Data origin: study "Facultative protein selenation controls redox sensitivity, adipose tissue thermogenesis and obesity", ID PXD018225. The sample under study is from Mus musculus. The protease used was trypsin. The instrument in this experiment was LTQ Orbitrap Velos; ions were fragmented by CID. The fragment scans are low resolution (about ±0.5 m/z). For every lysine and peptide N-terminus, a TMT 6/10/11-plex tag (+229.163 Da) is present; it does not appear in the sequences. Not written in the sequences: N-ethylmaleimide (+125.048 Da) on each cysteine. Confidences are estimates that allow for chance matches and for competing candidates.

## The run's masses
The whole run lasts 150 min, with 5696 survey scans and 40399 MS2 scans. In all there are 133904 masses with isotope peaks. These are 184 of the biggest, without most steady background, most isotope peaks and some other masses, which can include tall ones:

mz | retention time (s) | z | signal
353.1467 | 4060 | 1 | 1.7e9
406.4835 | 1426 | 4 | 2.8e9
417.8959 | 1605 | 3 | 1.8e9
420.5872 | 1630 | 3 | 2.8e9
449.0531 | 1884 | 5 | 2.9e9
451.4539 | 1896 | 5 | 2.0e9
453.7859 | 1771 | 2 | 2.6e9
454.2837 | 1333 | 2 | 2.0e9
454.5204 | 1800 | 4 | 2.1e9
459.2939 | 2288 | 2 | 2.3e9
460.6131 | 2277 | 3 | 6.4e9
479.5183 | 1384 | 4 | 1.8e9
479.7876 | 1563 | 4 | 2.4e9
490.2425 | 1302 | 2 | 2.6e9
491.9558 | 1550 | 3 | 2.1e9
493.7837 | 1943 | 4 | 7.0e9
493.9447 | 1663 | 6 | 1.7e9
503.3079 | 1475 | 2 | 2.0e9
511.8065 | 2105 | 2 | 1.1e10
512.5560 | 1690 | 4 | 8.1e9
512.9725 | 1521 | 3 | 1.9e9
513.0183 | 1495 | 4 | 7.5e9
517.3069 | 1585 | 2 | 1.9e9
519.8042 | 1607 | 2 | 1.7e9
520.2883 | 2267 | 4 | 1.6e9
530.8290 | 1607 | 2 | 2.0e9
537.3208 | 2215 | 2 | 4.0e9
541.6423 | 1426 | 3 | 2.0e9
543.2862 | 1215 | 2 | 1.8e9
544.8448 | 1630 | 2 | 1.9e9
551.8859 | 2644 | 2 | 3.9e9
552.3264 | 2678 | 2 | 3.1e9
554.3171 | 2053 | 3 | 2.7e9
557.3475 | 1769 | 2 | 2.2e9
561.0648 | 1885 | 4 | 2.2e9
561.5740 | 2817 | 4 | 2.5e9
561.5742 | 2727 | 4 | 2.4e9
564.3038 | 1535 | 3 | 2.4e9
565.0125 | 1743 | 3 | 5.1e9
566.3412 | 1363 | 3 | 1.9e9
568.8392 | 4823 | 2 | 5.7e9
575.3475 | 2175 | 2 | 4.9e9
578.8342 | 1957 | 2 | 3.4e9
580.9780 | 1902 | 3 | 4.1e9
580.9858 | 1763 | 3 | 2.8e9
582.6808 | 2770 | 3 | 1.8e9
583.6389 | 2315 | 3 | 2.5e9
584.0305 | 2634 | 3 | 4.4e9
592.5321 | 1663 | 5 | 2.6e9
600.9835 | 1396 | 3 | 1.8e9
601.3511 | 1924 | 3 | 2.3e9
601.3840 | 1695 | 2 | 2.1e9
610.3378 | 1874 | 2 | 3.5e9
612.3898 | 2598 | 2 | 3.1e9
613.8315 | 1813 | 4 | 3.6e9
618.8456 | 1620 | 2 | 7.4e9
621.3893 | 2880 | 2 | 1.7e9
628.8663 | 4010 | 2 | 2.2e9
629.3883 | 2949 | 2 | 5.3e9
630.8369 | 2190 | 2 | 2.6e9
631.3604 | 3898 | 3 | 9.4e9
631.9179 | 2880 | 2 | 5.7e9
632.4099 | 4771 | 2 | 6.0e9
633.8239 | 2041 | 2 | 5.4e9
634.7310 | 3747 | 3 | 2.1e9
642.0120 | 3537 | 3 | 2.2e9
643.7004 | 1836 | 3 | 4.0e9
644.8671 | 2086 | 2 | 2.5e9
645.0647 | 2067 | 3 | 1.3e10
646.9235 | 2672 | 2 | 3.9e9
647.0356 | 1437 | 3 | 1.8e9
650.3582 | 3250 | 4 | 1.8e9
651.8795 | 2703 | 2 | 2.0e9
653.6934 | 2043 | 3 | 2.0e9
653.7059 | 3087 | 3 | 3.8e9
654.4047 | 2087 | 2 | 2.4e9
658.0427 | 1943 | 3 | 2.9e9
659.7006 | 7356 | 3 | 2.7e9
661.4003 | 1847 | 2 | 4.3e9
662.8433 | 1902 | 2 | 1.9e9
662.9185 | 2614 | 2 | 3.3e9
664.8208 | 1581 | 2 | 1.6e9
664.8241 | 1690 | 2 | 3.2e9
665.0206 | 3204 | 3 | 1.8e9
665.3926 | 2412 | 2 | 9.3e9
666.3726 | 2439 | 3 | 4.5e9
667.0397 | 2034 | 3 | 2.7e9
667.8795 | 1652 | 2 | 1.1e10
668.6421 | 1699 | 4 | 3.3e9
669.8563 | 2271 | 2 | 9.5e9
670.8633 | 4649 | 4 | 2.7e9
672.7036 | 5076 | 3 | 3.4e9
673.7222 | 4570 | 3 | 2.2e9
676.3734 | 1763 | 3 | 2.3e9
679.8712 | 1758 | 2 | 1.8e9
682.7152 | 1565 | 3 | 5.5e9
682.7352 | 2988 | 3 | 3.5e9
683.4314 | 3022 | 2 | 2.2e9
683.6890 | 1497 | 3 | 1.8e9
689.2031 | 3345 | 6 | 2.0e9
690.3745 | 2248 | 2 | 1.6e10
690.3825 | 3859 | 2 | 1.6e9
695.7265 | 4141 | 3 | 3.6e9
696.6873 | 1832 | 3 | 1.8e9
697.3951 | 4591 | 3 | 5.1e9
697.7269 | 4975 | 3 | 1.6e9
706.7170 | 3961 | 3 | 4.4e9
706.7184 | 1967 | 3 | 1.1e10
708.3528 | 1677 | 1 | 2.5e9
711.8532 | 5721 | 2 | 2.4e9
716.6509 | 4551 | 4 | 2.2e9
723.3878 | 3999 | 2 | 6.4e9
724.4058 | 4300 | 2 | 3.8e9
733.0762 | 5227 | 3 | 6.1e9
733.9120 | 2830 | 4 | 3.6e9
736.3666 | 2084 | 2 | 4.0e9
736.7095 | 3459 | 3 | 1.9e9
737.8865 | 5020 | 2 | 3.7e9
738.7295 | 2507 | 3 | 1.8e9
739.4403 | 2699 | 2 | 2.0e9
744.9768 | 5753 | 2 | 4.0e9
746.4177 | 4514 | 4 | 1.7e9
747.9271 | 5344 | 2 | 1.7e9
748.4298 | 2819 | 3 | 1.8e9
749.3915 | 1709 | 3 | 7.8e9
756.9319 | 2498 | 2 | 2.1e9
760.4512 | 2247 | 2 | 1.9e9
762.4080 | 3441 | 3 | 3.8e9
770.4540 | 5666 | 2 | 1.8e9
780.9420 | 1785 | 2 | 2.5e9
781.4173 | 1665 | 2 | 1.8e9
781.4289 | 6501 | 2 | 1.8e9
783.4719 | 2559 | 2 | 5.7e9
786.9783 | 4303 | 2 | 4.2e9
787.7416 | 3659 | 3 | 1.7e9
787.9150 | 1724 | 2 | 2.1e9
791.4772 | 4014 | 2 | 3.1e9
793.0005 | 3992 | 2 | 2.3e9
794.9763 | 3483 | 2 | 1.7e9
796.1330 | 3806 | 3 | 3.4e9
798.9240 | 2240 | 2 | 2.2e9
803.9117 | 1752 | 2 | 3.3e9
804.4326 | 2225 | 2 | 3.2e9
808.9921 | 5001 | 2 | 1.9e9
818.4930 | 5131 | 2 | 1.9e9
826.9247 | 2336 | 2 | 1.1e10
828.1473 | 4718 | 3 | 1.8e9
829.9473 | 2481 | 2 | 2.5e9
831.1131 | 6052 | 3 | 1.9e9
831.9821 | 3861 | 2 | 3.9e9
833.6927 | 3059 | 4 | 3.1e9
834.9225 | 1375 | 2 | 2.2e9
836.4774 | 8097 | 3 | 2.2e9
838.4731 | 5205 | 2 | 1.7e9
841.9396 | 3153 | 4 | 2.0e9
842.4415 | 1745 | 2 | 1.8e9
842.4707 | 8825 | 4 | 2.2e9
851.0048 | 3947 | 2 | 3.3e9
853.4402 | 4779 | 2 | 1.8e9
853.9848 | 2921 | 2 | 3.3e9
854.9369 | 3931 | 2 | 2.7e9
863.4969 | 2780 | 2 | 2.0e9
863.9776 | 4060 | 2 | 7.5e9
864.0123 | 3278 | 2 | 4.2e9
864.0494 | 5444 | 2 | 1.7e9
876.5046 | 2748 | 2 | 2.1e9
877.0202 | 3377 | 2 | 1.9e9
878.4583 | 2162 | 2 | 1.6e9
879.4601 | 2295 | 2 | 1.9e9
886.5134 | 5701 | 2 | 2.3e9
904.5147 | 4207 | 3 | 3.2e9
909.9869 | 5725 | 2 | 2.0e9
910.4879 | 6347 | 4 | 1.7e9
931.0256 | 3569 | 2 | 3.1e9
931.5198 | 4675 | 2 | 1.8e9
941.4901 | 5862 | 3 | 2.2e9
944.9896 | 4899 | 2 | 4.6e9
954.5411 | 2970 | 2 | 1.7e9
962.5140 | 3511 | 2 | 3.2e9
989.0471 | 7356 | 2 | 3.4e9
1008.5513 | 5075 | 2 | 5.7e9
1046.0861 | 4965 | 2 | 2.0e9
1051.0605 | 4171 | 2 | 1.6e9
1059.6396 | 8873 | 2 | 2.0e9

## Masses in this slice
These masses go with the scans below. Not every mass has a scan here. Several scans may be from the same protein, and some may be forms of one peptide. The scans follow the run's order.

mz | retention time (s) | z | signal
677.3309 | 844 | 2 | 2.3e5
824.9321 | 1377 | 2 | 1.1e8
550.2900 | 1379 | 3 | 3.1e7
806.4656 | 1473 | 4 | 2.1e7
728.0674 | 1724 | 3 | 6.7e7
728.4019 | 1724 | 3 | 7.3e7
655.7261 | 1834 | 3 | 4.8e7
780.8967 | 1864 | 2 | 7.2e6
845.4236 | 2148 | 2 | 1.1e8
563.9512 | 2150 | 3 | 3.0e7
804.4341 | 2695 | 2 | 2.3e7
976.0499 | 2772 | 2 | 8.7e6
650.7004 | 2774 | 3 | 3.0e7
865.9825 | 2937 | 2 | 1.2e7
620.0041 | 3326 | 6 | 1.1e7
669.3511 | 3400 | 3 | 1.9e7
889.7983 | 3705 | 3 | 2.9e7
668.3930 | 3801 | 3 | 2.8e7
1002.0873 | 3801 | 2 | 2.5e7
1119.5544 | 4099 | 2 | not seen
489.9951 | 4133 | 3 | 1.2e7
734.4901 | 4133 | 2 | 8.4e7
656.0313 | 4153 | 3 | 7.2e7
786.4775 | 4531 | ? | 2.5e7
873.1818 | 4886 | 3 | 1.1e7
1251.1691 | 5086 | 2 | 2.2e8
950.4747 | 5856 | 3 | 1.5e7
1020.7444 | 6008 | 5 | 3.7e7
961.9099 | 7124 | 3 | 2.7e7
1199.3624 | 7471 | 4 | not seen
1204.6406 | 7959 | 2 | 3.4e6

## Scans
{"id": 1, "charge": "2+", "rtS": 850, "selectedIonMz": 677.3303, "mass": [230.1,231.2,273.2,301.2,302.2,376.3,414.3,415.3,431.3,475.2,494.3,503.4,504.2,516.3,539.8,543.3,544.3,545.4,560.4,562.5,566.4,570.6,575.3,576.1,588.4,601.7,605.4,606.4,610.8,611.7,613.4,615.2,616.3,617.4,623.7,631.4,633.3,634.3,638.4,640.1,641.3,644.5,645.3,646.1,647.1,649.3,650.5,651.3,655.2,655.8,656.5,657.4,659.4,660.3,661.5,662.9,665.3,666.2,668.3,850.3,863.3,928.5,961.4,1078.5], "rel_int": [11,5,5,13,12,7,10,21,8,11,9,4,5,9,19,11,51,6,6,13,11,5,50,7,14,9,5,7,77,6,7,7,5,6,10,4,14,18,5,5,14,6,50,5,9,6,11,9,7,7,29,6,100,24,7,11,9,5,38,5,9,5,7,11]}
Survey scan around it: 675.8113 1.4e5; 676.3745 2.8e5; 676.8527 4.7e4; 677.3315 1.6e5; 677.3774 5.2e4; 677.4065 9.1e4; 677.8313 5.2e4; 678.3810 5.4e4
Marked peaks: no ion series assigned
Best hit: no confident match

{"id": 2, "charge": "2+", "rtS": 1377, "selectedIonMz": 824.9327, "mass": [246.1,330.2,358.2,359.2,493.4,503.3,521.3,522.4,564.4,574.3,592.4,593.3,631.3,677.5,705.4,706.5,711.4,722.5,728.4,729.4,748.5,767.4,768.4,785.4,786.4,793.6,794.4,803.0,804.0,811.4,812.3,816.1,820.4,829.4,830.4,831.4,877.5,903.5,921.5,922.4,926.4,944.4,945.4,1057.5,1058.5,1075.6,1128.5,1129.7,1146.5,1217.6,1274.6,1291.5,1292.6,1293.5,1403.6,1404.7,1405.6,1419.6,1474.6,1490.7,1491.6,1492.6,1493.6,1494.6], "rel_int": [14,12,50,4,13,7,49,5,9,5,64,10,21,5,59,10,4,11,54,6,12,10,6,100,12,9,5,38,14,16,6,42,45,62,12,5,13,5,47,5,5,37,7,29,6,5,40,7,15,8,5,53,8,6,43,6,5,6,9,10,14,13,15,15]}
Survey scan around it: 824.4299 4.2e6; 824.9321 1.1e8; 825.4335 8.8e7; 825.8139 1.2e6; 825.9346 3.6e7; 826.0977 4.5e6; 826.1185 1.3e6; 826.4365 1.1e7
Marked peaks: 246.1 y2 +AR, 631.3 y7, 728.4 y8 +P, 829.4 y9 +T, 944.4 y10 +D, 1057.5 y11 +L, 1128.5 y12 +A, 1291.5 y13 +Y, 358.2 b1 +Q, 521.3 b2 +Y, 592.4 b3 +A, 705.4 b4 +L, 820.4 b5 +D, 921.5 b6 +T, 1075.6 b8 +PG, 1146.5 b9 +A, 1217.6 b10 +A, 1403.6 b12 +GE, 1474.6 b13 +A, 711.4 y8-NH3, 811.4 y9-H2O, 926.4 y10-H2O, 903.5 b6-H2O, 330.2 a1, 493.4 a2, 564.4 a3, 677.5 a4, 816.1 precursor-H2O²⁺, 359.2 b1 isotope, 522.4 b2 isotope, 593.3 b3 isotope, 706.5 b4 isotope, 729.4 y8 isotope, 830.4 y9 isotope, 922.4 b6 isotope, 945.4 y10 isotope, 1292.6 y13 isotope, 1404.7 b12 isotope
Best hit: QYALDTPGAAGEAR
Conf.: 99%
Protein: Probable cysteine--tRNA ligase, mitochondrial (Cars2, Q8BYM8)

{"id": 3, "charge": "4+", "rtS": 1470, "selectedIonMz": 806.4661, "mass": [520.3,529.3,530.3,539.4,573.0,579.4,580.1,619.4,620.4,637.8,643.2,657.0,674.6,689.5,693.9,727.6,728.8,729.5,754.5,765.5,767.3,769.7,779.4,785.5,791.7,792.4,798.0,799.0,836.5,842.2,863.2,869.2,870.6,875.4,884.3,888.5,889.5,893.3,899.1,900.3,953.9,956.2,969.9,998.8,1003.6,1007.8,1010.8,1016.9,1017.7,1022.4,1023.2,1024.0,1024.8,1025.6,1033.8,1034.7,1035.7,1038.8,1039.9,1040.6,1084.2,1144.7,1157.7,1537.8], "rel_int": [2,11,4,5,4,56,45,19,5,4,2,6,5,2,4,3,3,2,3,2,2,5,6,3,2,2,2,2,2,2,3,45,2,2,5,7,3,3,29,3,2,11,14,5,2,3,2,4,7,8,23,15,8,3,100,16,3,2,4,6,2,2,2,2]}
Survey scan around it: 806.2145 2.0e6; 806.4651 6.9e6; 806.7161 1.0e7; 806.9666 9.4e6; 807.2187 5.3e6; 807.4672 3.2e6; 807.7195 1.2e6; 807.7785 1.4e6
Marked peaks: 520.3 y3 +SGK, 619.4 y4 +V, 888.5 y7 +PGD, 1157.7 y9 +LR, 579.4 y9²⁺, 956.2 y14²⁺, 969.9 y22³⁺, 529.3 b3 +SPD, 1144.7 b7, 573.0 b7²⁺, 657.0 b9²⁺ +PA, 884.3 b11²⁺ +PK, 1033.8 b14²⁺ +PSD, 869.2 b19³⁺, 899.1 y20³⁺ or y13-NH3²⁺, 530.3 b3 isotope, 620.4 y4 isotope, 889.5 y7 isotope
Best hit: SPDGNKSPAPKPSDLRPGDVSGK
Conf.: 99%
Protein: Caldesmon 1 (Cald1, E9QA16)

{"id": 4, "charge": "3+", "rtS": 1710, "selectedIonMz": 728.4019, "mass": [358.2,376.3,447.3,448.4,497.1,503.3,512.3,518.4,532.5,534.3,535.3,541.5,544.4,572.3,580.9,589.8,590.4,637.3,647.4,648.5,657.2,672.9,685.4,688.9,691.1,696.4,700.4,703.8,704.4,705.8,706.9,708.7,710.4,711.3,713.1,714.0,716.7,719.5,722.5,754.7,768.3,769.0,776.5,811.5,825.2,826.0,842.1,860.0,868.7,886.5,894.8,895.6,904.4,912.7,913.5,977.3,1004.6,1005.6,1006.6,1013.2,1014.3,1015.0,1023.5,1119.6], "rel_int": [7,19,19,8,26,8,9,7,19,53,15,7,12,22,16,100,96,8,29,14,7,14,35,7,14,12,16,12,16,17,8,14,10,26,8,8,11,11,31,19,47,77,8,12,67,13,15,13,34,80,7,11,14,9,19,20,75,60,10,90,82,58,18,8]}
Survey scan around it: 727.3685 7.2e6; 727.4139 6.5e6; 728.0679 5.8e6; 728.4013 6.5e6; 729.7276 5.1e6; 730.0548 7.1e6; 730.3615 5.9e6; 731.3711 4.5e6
Marked peaks: 376.3 y1 +K, 447.3 y2 +A, 534.3 y3 +S, 647.4 y4 +L, 776.5 y5 +E, 1004.6 y6 +C, 1119.6 y7 +D, 913.5 y11²⁺, 358.2 b1 +Q, 497.1 b4²⁺ +KYN, 532.5 b5²⁺ +A, 589.8 b6²⁺ +D, 703.8 b7²⁺ +C, 768.3 b8²⁺ +E, 825.2 b9²⁺ +L, 868.7 b10²⁺ +S, 580.9 b6-H2O²⁺, 448.4 y2 isotope, 535.3 y3 isotope, 648.5 y4 isotope, 1005.6 y6 isotope
Best hit: QKYNADCELSAK at M+1
Conf.: 99%
Protein: Metaxin (Mtx3, D3YTP3)

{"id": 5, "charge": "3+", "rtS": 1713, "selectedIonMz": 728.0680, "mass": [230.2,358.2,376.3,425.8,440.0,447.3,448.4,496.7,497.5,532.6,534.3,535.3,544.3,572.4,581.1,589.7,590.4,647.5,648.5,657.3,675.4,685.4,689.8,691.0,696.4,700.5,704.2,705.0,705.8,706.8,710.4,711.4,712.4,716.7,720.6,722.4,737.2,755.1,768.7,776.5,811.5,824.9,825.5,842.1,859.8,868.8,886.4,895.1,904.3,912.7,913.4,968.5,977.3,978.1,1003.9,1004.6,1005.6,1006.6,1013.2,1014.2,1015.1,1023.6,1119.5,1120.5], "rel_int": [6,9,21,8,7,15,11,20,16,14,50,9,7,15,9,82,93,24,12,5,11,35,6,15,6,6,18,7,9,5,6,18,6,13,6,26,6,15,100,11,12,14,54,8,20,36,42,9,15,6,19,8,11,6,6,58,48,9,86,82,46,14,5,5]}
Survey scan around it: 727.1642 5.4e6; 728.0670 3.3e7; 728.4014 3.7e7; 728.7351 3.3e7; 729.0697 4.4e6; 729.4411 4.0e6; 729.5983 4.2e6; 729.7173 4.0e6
Marked peaks: 376.3 y1 +K, 447.3 y2 +A, 534.3 y3 +S, 647.5 y4 +L, 776.5 y5 +E, 1004.6 y6 +C, 1119.5 y7 +D, 913.4 y11²⁺, 358.2 b1 +Q, 440.0 b3²⁺ +KY, 496.7 b4²⁺ +N, 532.6 b5²⁺ +A, 589.7 b6²⁺ +D, 704.2 b7²⁺ +C, 768.7 b8²⁺ +E, 824.9 b9²⁺ +L, 868.8 b10²⁺ +S, 895.1 b11-H2O²⁺, 904.3 b11²⁺ or y11-H2O²⁺, 722.4 precursor-H2O³⁺, 535.3 y3 isotope, 648.5 y4 isotope
Best hit: QKYNADCELSAK
Conf.: 99%
Protein: Metaxin (Mtx3, D3YTP3)

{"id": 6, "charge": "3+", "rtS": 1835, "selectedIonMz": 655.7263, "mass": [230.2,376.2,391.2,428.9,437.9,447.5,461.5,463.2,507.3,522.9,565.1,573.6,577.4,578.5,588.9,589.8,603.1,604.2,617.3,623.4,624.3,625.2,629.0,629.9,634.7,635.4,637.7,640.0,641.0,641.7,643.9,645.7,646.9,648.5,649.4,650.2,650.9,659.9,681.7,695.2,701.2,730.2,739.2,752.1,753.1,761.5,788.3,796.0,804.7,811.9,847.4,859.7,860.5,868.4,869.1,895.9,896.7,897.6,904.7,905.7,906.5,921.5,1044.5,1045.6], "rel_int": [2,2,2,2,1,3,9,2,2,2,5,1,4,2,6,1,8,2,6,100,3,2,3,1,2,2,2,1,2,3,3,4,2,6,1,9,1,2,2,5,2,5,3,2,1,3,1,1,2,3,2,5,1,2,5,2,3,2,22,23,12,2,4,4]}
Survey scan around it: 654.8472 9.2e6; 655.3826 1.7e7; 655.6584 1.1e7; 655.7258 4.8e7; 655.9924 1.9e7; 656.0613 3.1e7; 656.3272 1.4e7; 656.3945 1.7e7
Marked peaks: 577.4 y3 +NSK, 648.5 y4 +A, 761.5 y5 +L, 1044.5 y7 +PW, 522.9 y7²⁺, 730.2 y9²⁺ +GK, 461.5 b4²⁺, 603.1 b6²⁺ +PW, 695.2 b8²⁺ +LA, 752.1 b9²⁺ +N, 904.7 b4-NH3, 578.5 y3 isotope, 649.4 y4 isotope
Best hit: NYGKPWLANSK
Conf.: 99%
Protein: Isoform 3 of Dystonin (Dst, Q91ZU6-3) (or a close relative)

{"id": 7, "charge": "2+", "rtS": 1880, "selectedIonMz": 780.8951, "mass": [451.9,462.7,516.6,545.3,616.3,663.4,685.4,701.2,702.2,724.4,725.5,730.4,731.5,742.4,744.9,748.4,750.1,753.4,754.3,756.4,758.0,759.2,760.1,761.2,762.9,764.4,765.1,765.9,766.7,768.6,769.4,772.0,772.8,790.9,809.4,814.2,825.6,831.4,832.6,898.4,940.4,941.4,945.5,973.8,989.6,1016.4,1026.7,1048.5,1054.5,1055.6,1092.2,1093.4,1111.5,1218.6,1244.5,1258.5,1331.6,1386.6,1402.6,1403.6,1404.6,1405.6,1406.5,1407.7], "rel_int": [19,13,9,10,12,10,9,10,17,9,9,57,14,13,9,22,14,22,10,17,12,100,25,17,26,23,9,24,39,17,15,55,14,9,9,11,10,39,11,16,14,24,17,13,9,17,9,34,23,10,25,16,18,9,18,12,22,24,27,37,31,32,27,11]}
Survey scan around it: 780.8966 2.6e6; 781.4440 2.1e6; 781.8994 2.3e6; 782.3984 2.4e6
Marked peaks: 831.4 y7, 945.5 y8 +N, 1016.4 y9 +A, 1244.5 y10 +C, 545.3 b2 +SC, 616.3 b3 +A, 730.4 b4 +N, 941.4 b6 +PN, 1054.5 b7 +L, 1111.5 b8 +G, 1258.5 b9 +F, 1386.6 b10 +Q, 809.4 b5-H2O, 772.0 precursor-H2O²⁺, 731.5 b4 isotope, 1055.6 b7 isotope
Best hit: SCANPNLGFQR
Conf.: 99%
Protein: Dual specificity protein phosphatase 22 (Dusp22, Q99N11)

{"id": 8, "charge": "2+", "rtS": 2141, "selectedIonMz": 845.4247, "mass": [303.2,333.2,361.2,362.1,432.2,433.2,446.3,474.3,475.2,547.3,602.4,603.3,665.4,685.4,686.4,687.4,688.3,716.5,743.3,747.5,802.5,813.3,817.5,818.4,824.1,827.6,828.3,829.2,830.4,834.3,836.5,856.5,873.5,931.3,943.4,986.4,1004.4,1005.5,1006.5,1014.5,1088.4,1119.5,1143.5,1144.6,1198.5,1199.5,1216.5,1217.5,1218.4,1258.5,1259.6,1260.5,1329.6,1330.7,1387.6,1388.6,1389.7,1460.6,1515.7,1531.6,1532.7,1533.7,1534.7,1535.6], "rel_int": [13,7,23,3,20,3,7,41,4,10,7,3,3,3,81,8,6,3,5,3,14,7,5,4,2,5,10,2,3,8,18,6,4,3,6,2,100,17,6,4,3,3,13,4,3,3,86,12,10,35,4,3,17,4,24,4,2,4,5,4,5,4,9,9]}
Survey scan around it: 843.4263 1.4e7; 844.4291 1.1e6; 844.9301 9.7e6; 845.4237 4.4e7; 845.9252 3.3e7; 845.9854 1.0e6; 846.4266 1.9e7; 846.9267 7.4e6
Marked peaks: 303.2 y2 +QR, 432.2 y3 +E, 547.3 y4 +D, 834.3 y7 +SAE, 1004.4 y9 +GL, 1119.5 y10 +D, 1216.5 y11 +P, 1329.6 y12 +L, 665.4 y12²⁺, 361.2 b1 +M, 474.3 b2 +L, 686.4 b4 +PD, 743.3 b5 +G, 856.5 b6 +L, 943.4 b7 +S, 1014.5 b8 +A, 1143.5 b9 +E, 1258.5 b10 +D, 1387.6 b11 +E, 1515.7 b12 +Q, 986.4 y9-H2O, 1198.5 y11-H2O, 333.2 a1, 446.3 a2, 836.5 precursor-H2O²⁺, 362.1 b1 isotope, 433.2 y3 isotope, 475.2 b2 isotope, 687.4 b4 isotope, 1005.5 y9 isotope, 1144.6 b9 isotope, 1217.5 y11 isotope, 1259.6 b10 isotope, 1330.7 y12 isotope, 1388.6 b11 isotope
Best hit: MLPDGLSAEDEQR
Conf.: 99%
Protein: Mitochondrial coenzyme A diphosphatase NUDT8 (Nudt8, Q9CR24)

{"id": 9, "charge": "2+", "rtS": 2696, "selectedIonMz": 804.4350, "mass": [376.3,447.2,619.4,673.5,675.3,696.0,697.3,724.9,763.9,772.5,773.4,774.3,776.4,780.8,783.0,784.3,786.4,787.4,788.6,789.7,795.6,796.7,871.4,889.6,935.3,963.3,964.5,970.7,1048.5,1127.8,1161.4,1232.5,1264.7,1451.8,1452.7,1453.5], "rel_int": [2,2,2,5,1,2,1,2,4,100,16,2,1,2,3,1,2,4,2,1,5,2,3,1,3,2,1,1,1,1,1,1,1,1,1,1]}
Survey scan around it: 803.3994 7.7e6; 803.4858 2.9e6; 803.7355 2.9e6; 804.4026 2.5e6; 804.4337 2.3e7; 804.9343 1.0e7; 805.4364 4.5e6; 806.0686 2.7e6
Marked peaks: 376.3 y1 +K, 673.5 y4 +LLA, 935.3 b5, 871.4 y6-H2O, 795.6 precursor-H2O²⁺
Best hit: NCM[Oxidation]TDLLAK
Conf.: 90%
Protein: Receptor expression-enhancing protein (Reep5, G3X8R0)

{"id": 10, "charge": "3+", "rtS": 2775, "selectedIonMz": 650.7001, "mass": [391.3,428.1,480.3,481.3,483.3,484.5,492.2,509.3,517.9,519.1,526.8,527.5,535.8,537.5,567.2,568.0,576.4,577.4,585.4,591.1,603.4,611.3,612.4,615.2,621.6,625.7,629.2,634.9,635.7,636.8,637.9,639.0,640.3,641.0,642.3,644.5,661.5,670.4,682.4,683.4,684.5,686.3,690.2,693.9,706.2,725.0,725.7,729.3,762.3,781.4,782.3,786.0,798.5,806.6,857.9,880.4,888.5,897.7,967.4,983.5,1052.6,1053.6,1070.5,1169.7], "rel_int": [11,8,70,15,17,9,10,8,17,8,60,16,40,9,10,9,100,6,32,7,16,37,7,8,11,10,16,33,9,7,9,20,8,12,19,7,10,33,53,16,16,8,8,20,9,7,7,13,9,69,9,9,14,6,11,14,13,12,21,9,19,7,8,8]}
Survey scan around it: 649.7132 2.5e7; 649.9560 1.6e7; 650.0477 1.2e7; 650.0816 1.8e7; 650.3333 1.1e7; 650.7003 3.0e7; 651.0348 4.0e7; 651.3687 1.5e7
Marked peaks: 480.3 y4, 611.3 y5 +M, 682.4 y6 +A, 781.4 y7 +V, 391.3 y7²⁺, 880.4 y8 +V, 967.4 y9 +S, 684.5 b4, 798.5 b5 +N, 983.5 b7 +GQ, 1070.5 b8 +S, 535.8 b8²⁺, 1169.7 b9 +V, 634.9 b10²⁺ +V, 670.4 b11²⁺ +A, 888.5 b15²⁺, 1052.6 b8-H2O, 526.8 b8-H2O²⁺, 576.4 b9-H2O²⁺, 661.5 b11-H2O²⁺, 585.4 b3 or b9²⁺, 481.3 y4 isotope, 612.4 y5 isotope, 782.3 y7 isotope
Best hit: IIEVNGQSVVAMPHAR
Conf.: 99%
Protein: Amyloid-beta A4 precursor protein-binding family A member 3 (Apba3, O88888)

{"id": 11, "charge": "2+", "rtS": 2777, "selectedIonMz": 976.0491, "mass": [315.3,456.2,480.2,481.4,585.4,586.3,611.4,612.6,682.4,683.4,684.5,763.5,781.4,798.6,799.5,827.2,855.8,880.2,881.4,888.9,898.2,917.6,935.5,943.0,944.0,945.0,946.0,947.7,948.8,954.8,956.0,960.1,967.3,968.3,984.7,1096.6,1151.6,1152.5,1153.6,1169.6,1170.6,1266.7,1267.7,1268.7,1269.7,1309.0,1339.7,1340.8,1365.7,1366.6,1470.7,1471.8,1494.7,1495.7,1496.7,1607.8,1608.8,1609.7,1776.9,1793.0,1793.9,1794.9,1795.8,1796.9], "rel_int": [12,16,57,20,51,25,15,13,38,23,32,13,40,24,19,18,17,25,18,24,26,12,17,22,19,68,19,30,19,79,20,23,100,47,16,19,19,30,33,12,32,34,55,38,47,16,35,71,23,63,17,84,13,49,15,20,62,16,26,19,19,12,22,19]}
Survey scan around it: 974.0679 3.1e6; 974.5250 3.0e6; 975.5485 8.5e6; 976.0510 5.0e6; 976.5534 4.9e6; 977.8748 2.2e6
Marked peaks: 480.2 y4, 611.4 y5 +M, 682.4 y6 +A, 781.4 y7 +V, 967.3 y9 +SV, 1152.5 y11 +GQ, 1266.7 y12 +N, 1365.7 y13 +V, 1494.7 y14 +E, 1607.8 y15 +I, 456.2 b2 +II, 585.4 b3 +E, 684.5 b4 +V, 798.6 b5 +N, 1169.6 b9, 1339.7 b11 +VA, 1470.7 b12 +M, 763.5 y7-H2O, 1151.6 b9-H2O, 315.3 a1, 481.4 y4 isotope, 586.3 b3 isotope, 968.3 y9 isotope
Best hit: IIEVNGQSVVAMPHAR at M+1
Conf.: 60%
Lower-ranked matches: IIEVNGQ[Deamidated]SVVAMPHAR [30%]; IIEVN[Deamidated]GQSVVAMPHAR [10%]
Protein: Amyloid-beta A4 precursor protein-binding family A member 3 (Apba3, O88888)

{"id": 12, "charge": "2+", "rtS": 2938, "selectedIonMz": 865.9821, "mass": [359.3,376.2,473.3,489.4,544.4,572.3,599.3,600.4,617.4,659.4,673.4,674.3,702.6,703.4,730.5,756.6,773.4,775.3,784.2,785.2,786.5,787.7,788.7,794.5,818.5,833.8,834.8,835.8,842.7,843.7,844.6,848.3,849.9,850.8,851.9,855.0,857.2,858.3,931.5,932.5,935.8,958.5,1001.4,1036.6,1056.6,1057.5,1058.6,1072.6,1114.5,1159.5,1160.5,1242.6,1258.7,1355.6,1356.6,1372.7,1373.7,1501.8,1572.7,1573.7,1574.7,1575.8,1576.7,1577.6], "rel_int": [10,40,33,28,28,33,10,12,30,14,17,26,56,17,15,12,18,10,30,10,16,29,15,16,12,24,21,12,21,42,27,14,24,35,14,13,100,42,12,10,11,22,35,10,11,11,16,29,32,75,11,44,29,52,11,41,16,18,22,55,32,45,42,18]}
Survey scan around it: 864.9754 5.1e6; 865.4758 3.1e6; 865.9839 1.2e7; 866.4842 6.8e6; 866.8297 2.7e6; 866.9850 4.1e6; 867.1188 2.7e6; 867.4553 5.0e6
Marked peaks: 376.2 y1 +K, 489.4 y2 +L, 617.4 y3 +Q, 730.5 y4 +I, 958.5 y5 +C, 1072.6 y6 +N, 1159.5 y7 +S, 1258.7 y8 +V, 1372.7 y9 +N, 473.3 b2 +EN, 572.3 b3 +V, 659.4 b4 +S, 773.4 b5 +N, 1001.4 b6 +C, 1114.5 b7 +I, 1242.6 b8 +Q, 1355.6 b9 +L, 599.3 y3-H2O, 600.4 y3-NH3, 544.4 a3, 359.3 b1 or y1-NH3, 857.2 precursor-H2O²⁺, 1160.5 y7 isotope, 1356.6 b9 isotope, 1373.7 y9 isotope
Best hit: ENVSNCIQLK
Conf.: 99%
Protein: Malignant T-cell-amplified sequence 1 (Mcts1, Q9DB27)

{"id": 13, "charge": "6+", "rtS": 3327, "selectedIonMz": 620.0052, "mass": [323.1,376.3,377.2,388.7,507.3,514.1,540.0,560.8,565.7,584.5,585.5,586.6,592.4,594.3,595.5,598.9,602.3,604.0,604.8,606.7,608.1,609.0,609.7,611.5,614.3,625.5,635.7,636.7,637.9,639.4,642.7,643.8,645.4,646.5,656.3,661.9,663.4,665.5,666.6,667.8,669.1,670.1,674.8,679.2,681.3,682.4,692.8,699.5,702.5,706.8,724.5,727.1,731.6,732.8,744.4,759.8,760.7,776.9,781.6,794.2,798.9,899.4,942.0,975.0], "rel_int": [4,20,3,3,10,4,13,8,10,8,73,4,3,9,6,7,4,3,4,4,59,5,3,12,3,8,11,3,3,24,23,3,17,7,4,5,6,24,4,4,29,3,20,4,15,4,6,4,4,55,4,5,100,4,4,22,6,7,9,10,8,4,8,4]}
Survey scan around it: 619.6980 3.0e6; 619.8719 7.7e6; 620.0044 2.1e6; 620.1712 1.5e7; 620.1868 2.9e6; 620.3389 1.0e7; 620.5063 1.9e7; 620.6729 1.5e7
Marked peaks: no ion series assigned
Best hit: no peptide assigned

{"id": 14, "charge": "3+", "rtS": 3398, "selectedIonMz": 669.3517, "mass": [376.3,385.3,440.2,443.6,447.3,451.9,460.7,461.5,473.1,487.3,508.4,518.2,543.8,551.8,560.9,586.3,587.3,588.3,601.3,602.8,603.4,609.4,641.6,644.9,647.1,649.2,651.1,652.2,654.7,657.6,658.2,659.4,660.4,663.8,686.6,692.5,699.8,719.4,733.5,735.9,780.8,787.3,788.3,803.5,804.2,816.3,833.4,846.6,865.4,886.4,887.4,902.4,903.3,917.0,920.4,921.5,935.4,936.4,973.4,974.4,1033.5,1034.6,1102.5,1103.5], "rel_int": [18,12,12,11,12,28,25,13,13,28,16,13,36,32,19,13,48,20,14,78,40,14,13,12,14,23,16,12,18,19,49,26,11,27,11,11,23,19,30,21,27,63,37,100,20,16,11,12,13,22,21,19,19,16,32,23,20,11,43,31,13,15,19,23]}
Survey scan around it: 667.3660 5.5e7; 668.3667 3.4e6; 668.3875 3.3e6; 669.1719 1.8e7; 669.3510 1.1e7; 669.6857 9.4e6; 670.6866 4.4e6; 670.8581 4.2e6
Marked peaks: 440.2 y3 +QHR, 658.2 y5 +AF, 787.3 y6 +E, 886.4 y7 +V, 443.6 y7²⁺, 973.4 y8 +S, 487.3 y8²⁺, 543.8 y9²⁺ +L, 719.4 b4, 833.4 b5 +N, 920.4 b6 +S, 1033.5 b7 +L, 560.9 b8²⁺ +S, 586.3 b3-H2O, 816.3 b5-NH3, 902.4 b6-H2O, 551.8 b8-H2O²⁺, 587.3 y4 or y10²⁺, 659.4 y5 isotope, 788.3 y6 isotope, 921.5 b6 isotope, 974.4 y8 isotope
Best hit: IFNDNSLSVEAFQHR
Conf.: 99%
Protein: Signal transducer and transcription activator 6 (Stat6, P52633)

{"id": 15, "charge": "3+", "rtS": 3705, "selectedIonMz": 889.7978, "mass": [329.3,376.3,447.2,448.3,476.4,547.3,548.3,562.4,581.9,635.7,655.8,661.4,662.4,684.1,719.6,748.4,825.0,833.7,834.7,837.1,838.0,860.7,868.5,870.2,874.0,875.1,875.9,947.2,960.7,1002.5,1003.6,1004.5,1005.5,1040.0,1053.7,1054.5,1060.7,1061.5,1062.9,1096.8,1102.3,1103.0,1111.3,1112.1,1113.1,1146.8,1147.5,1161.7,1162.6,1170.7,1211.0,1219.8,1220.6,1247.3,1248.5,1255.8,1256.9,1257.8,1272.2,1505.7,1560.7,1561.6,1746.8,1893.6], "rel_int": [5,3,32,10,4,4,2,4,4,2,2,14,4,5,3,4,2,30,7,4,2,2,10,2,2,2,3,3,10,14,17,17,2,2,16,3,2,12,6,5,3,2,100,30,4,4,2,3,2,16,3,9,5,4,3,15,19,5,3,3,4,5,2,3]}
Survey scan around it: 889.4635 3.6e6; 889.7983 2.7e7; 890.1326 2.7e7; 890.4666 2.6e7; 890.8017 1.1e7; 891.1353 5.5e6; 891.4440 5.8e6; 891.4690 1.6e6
Marked peaks: 376.3 y1 +K, 447.2 y2 +A, 562.4 y3 +N[Deamidated], 748.4 y5 +GE, 581.9 y7²⁺ +GK, 684.1 y9²⁺ +GF, 719.6 y10²⁺ +A, 833.7 y11²⁺ +C, 1003.6 y14²⁺ +PED, 1061.5 y15²⁺ +N, 1096.8 y16²⁺ +A, 329.3 b1 +V, 476.4 b2 +F, 547.3 b3 +A, 661.4 b4 +N, 1002.5 b7 +PED, 1505.7 b11, 960.7 b13²⁺ +GK, 1053.7 b15²⁺ +GE, 1111.3 b16²⁺ +N[Deamidated], 1146.8 b17²⁺ +A, 662.4 b4 isotope
Best hit: VFANPEDCAGFGKGEN[Deamidated]AK
Conf.: 99%
Protein: Microsomal glutathione S-transferase 1 (Mgst1, Q91VS7)

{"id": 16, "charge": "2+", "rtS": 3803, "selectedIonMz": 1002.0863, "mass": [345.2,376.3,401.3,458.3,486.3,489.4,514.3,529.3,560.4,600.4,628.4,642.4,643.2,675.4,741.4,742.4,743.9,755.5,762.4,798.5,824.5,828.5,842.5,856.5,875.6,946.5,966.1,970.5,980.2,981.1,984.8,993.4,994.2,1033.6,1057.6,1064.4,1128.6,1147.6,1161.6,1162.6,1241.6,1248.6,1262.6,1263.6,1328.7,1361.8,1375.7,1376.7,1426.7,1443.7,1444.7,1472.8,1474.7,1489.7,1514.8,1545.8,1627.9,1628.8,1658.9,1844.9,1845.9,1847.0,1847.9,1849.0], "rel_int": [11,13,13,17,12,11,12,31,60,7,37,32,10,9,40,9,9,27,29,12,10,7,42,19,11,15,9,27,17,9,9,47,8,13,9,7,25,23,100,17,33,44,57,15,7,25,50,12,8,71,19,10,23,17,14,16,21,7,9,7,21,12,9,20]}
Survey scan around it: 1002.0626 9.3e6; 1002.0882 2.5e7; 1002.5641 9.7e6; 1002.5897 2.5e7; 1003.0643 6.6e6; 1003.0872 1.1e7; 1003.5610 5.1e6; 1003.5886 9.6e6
Marked peaks: 376.3 y1 +K, 489.4 y2 +L, 560.4 y3 +A, 675.4 y4 +D, 762.4 y5 +S, 875.6 y6 +I, 946.5 y7 +A, 1033.6 y8 +S, 1147.6 y9 +N, 1248.6 y10 +T, 1361.8 y11 +L, 1489.7 y12 +Q, 401.3 b2 +GN, 514.3 b3 +I, 642.4 b4 +Q, 755.5 b5 +L, 856.5 b6 +T, 970.5 b7 +N, 1057.6 b8 +S, 1128.6 b9 +A, 1241.6 b10 +I, 1328.7 b11 +S, 1443.7 b12 +D, 1514.8 b13 +A, 1627.9 b14 +L, 1472.8 y12-NH3, 1426.7 b12-NH3, 486.3 a3, 828.5 a6, 993.4 precursor-H2O²⁺, 643.2 b4 isotope, 1444.7 b12 isotope, 1628.8 b14 isotope
Best hit: GNIQLTNSAISDALK
Conf.: 99%
Protein: Interferon-inducible GTPase 1 (Iigp1, Q9QZ85)

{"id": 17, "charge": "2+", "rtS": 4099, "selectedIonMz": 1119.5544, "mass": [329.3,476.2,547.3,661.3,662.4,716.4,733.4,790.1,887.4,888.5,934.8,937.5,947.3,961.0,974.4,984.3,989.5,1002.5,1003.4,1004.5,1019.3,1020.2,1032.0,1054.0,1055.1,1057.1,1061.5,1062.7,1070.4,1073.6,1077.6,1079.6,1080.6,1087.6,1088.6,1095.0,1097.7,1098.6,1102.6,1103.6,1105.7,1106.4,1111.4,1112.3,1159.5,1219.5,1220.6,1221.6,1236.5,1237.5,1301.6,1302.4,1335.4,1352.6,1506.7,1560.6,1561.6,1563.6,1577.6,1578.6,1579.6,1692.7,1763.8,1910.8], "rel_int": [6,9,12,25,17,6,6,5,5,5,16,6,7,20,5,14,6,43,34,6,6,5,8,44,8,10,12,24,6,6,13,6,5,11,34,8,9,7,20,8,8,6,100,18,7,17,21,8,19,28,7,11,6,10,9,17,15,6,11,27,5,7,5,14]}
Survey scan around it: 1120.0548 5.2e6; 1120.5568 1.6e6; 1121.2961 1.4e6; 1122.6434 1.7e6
Against scan 15, the neutral mass is about 429.28 Da lighter. The peaks in common include scan 15's b1, b2, b3, b4, b7, b13²⁺ and b15²⁺.
Marked peaks: 733.4 y5, 937.5 y7 +GF, 1236.5 y9 +CA, 1577.6 y12 +PED, 329.3 b1 +V, 476.2 b2 +F, 547.3 b3 +A, 661.3 b4 +N, 887.4 b6 +PE, 1002.5 b7 +D, 1301.6 b9 +CA, 961.0 b13²⁺, 1054.0 b15²⁺ +GE, 716.4 y5-NH3, 1219.5 y9-NH3, 1560.6 y12-NH3, 974.4 a7, 1111.4 precursor-NH3²⁺, 1003.4 b7 isotope, 1561.6 y12-NH3 isotope
Best hit: VFANPEDCAGFGKGEN
Conf.: 99%
Protein: Microsomal glutathione S-transferase 1 (Mgst1, Q91VS7)

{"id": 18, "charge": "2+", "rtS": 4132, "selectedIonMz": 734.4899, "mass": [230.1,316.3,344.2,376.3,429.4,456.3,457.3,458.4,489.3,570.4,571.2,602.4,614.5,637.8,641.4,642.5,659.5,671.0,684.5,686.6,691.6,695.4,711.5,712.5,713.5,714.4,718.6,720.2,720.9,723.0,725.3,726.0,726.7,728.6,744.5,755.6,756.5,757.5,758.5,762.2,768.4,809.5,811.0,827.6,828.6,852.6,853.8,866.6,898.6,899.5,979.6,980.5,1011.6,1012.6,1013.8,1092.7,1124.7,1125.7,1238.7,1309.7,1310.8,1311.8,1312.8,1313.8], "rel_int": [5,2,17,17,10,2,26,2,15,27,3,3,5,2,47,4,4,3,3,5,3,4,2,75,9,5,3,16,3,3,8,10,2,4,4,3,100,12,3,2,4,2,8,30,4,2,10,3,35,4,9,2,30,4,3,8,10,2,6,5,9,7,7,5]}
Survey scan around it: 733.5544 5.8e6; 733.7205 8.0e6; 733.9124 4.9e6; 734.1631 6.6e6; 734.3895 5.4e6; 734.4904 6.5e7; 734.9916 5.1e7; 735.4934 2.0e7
Marked peaks: 376.3 y1 +K, 489.3 y2 +L, 602.4 y3 +I, 659.5 y4 +G, 756.5 y5 +P, 827.6 y6 +A, 898.6 y7 +A, 1011.6 y8 +L, 1124.7 y9 +I, 344.2 b1 +N, 457.3 b2 +I, 570.4 b3 +L, 641.4 b4 +A, 712.5 b5 +A, 809.5 b6 +P, 866.6 b7 +G, 979.6 b8 +I, 1092.7 b9 +L, 695.4 b5-NH3, 316.3 a1, 429.4 a2, 684.5 a5, 458.4 b2 isotope, 571.2 b3 isotope, 713.5 b5 isotope, 757.5 y5 isotope, 828.6 y6 isotope, 899.5 y7 isotope, 980.5 b8 isotope, 1012.6 y8 isotope, 1125.7 y9 isotope
Best hit: NILAAPGILK
Conf.: 99%
Protein: Dual specificity protein phosphatase 22 (Dusp22, Q99N11)

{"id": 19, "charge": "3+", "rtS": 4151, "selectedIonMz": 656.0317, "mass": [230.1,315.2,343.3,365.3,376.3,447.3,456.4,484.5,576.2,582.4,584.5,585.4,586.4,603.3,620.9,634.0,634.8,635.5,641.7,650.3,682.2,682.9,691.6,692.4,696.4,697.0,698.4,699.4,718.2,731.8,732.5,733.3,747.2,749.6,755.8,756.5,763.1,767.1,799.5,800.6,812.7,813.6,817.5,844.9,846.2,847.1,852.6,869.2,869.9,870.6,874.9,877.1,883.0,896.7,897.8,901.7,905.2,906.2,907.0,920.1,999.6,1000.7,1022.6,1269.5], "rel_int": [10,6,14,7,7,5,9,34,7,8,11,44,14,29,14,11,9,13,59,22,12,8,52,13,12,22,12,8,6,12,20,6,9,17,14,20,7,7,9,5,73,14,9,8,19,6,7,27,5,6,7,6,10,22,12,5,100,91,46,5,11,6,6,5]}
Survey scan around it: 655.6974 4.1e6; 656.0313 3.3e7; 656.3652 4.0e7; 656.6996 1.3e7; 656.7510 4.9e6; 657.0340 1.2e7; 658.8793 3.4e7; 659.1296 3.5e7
Marked peaks: 698.4 y6, 641.7 y12²⁺, 691.6 y13²⁺ +V, 755.8 y14²⁺ +E, 812.7 y15²⁺ +I, 343.3 b1 +I, 456.4 b2 +I, 896.7 b15²⁺, 315.2 a1, 585.4 b3 or b9²⁺, 650.3 precursor-H2O³⁺
Best hit: IIEVNGQSVVAM[Oxidation]PHAR
Conf.: 90%
Protein: Amyloid-beta A4 precursor protein-binding family A member 3 (Apba3, O88888)

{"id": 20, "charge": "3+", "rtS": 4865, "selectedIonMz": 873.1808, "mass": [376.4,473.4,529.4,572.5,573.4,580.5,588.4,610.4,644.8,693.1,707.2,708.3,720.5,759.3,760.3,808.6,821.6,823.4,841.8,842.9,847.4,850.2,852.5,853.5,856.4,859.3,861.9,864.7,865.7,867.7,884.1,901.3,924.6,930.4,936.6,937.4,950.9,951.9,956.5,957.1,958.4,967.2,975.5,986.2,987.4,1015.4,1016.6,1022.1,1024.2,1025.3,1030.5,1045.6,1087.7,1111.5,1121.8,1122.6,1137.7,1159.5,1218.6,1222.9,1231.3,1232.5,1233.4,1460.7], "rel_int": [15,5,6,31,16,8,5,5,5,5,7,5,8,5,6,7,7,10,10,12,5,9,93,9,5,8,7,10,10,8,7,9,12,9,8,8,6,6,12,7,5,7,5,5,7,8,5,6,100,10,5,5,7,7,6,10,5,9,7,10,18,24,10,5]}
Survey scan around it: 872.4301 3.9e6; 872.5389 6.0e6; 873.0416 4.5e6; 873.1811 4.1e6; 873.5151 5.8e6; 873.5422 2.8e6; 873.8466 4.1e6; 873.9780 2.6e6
Marked peaks: 376.4 y1 +K, 572.5 y3 +PV, 693.1 y8²⁺, 841.8 y11²⁺ +IAL, 956.5 y13²⁺ +ND, 821.6 b5, 936.6 b6 +D, 1460.7 b11, 1121.8 b16²⁺, 573.4 y3 isotope
Best hit: TNFDNDIALVQLKDPVK
Conf.: 90%
Protein: Complement C1s-1 subcomponent (C1s2, Q8CFG8) (or a close relative)

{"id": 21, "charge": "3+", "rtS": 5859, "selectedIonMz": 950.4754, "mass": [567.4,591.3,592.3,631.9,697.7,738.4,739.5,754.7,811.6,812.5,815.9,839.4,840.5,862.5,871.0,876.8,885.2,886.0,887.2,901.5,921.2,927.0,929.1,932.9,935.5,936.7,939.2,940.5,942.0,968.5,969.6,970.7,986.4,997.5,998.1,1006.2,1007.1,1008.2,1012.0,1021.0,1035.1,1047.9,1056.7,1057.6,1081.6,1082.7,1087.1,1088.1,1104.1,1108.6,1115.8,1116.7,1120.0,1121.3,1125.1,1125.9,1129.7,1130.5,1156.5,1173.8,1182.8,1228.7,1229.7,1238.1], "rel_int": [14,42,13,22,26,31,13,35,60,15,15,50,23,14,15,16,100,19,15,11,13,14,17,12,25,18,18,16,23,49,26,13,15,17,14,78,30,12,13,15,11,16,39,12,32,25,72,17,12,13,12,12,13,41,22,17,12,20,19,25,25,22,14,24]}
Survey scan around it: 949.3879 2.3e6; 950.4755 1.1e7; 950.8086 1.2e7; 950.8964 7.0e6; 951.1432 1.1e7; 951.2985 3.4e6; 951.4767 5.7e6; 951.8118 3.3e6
Marked peaks: 591.3 y3 +SQK, 738.4 y4 +F, 839.4 y5 +T, 968.5 y6 +E, 1081.6 y7 +I, 1228.7 y8 +F, 998.1 y14²⁺, 567.4 b7²⁺, 631.9 b8²⁺ +E, 754.7 b10²⁺ +MN, 811.6 b11²⁺ +N, 885.2 b12²⁺ +F, 1006.2 b14²⁺ +IE, 1056.7 b15²⁺ +T, 592.3 y3 isotope, 739.5 y4 isotope, 840.5 y5 isotope, 969.6 y6 isotope, 1082.7 y7 isotope, 1229.7 y8 isotope
Best hit: NRPEEFMEMNNFIETFSQK
Conf.: 99%
Protein: Sorting nexin-7 (Snx7, Q9CY18)

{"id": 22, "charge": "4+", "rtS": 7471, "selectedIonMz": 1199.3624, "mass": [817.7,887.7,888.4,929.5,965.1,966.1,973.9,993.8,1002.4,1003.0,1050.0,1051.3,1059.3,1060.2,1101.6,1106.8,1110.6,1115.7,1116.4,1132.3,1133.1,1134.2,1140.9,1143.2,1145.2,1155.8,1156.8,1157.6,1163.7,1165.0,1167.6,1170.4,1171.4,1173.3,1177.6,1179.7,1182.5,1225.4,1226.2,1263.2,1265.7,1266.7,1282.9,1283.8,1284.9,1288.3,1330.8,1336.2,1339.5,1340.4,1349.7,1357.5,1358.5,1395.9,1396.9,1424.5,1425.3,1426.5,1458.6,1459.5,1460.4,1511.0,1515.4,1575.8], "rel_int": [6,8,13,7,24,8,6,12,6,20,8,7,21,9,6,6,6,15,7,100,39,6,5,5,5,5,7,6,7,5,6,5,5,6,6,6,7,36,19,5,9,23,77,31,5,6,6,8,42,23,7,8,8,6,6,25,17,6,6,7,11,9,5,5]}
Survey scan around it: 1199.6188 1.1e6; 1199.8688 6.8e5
Marked peaks: 1132.3 y17²⁺, 1225.4 y18²⁺ +W, 1282.9 y19²⁺ +D, 1339.5 y20²⁺ +L, 1395.9 y21²⁺ +L, 1424.5 y22²⁺ +G, 887.7 b6, 1059.3 b17²⁺, 1115.7 b7 or b18²⁺
Best hit: QAIDDDCNQTGQMTAGLLDWPQGTFASQVTLEGDKVK at M+1
Conf.: 75%
Lower-ranked matches: QAIDDDCN[Deamidated]QTGQMTAGLLDWPQGTFASQVTLEGDKVK [5%]; Q[Deamidated]AIDDDCNQTGQMTAGLLDWPQGTFASQVTLEGDKVK [5%]
Protein: Electron transfer flavoprotein subunit beta (Etfb, Q9DCW4)

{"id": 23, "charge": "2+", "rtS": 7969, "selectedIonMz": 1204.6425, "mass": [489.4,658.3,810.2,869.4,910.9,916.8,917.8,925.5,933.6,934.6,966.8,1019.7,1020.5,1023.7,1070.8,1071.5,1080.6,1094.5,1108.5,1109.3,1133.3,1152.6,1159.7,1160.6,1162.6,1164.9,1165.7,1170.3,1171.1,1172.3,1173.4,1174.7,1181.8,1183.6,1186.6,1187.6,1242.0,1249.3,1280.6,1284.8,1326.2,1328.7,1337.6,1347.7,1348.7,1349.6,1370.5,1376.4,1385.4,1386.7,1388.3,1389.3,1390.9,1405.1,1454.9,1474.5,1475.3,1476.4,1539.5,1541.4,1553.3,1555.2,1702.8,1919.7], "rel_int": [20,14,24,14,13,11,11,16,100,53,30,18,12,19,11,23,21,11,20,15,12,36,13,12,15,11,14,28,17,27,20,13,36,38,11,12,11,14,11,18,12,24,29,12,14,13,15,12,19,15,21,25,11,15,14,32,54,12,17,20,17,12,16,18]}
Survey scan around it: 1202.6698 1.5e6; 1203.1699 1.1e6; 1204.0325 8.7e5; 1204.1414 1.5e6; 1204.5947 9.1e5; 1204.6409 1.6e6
Marked peaks: 489.4 y2 +IK, 933.6 y6, 1174.7 y8 +LQ, 1337.6 y9 +Y, 1702.8 y12 +YSD, 869.4 b5, 1071.5 b7 +SD, 1347.7 b9 +YL, 1919.7 b14, 934.6 y6 isotope
Best hit: FESIYSDYLQSIEDIK
Conf.: 90%
Protein: RB1-inducible coiled-coil protein 1 (Rb1cc1, Q9ESK9)

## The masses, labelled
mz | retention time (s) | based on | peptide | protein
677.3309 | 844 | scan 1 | not assigned | -
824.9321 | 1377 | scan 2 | QYALDTPGAAGEAR | Cars2
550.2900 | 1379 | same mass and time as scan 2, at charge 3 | QYALDTPGAAGEAR | Cars2
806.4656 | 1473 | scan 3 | SPDGNKSPAPKPSDLRPGDVSGK | Cald1
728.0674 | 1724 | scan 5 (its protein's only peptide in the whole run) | QKYNADCELSAK | Mtx3 (rests on one peptide)
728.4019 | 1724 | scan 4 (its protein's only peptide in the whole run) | QKYNADCELSAK at M+1 | Mtx3 (rests on one peptide)
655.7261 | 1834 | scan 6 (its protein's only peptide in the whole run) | NYGKPWLANSK | Dst (or a close relative) (rests on one peptide)
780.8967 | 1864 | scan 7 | SCANPNLGFQR | Dusp22
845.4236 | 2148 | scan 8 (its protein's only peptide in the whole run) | MLPDGLSAEDEQR | Nudt8 (rests on one peptide)
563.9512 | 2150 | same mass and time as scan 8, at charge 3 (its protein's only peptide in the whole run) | MLPDGLSAEDEQR | Nudt8 (rests on one peptide)
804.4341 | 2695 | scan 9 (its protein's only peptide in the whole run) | NCM[Oxidation]TDLLAK | Reep5 (rests on one peptide)
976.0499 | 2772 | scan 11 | IIEVNGQSVVAMPHAR at M+1 (uncertain) | Apba3
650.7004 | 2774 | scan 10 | IIEVNGQSVVAMPHAR | Apba3
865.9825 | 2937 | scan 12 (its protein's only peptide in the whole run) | ENVSNCIQLK | Mcts1 (rests on one peptide)
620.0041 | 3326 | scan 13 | not assigned | -
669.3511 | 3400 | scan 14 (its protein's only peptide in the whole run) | IFNDNSLSVEAFQHR | Stat6 (rests on one peptide)
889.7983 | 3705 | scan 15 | VFANPEDCAGFGKGEN[Deamidated]AK | Mgst1
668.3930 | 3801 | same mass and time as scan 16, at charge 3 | GNIQLTNSAISDALK | Iigp1
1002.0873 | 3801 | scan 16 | GNIQLTNSAISDALK | Iigp1
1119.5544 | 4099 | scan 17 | VFANPEDCAGFGKGEN | Mgst1
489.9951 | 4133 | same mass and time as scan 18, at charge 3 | NILAAPGILK | Dusp22
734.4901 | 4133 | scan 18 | NILAAPGILK | Dusp22
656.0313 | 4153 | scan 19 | IIEVNGQSVVAM[Oxidation]PHAR | Apba3
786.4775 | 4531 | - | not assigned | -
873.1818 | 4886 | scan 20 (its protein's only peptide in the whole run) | TNFDNDIALVQLKDPVK | C1s2 (or a close relative) (rests on one peptide)
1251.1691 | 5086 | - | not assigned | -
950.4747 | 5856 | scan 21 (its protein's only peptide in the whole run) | NRPEEFMEMNNFIETFSQK | Snx7 (rests on one peptide)
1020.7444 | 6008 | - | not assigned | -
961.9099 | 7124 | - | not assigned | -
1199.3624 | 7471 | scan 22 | QAIDDDCNQTGQMTAGLLDWPQGTFASQVTLEGDKVK at M+1 (uncertain) | Etfb
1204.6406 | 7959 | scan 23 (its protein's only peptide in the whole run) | FESIYSDYLQSIEDIK | Rb1cc1 (rests on one peptide)

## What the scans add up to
- Scans 7 and 18: 2 peptides of Dual specificity protein phosphatase 22 (Dusp22, Q99N11). These scans cover residues 123-133 and 167-176 of its 184 residues.
- Scans 15 and 17: 2 peptides of Microsomal glutathione S-transferase 1 (Mgst1, Q91VS7). These scans cover residues 43-60 of its 155 residues.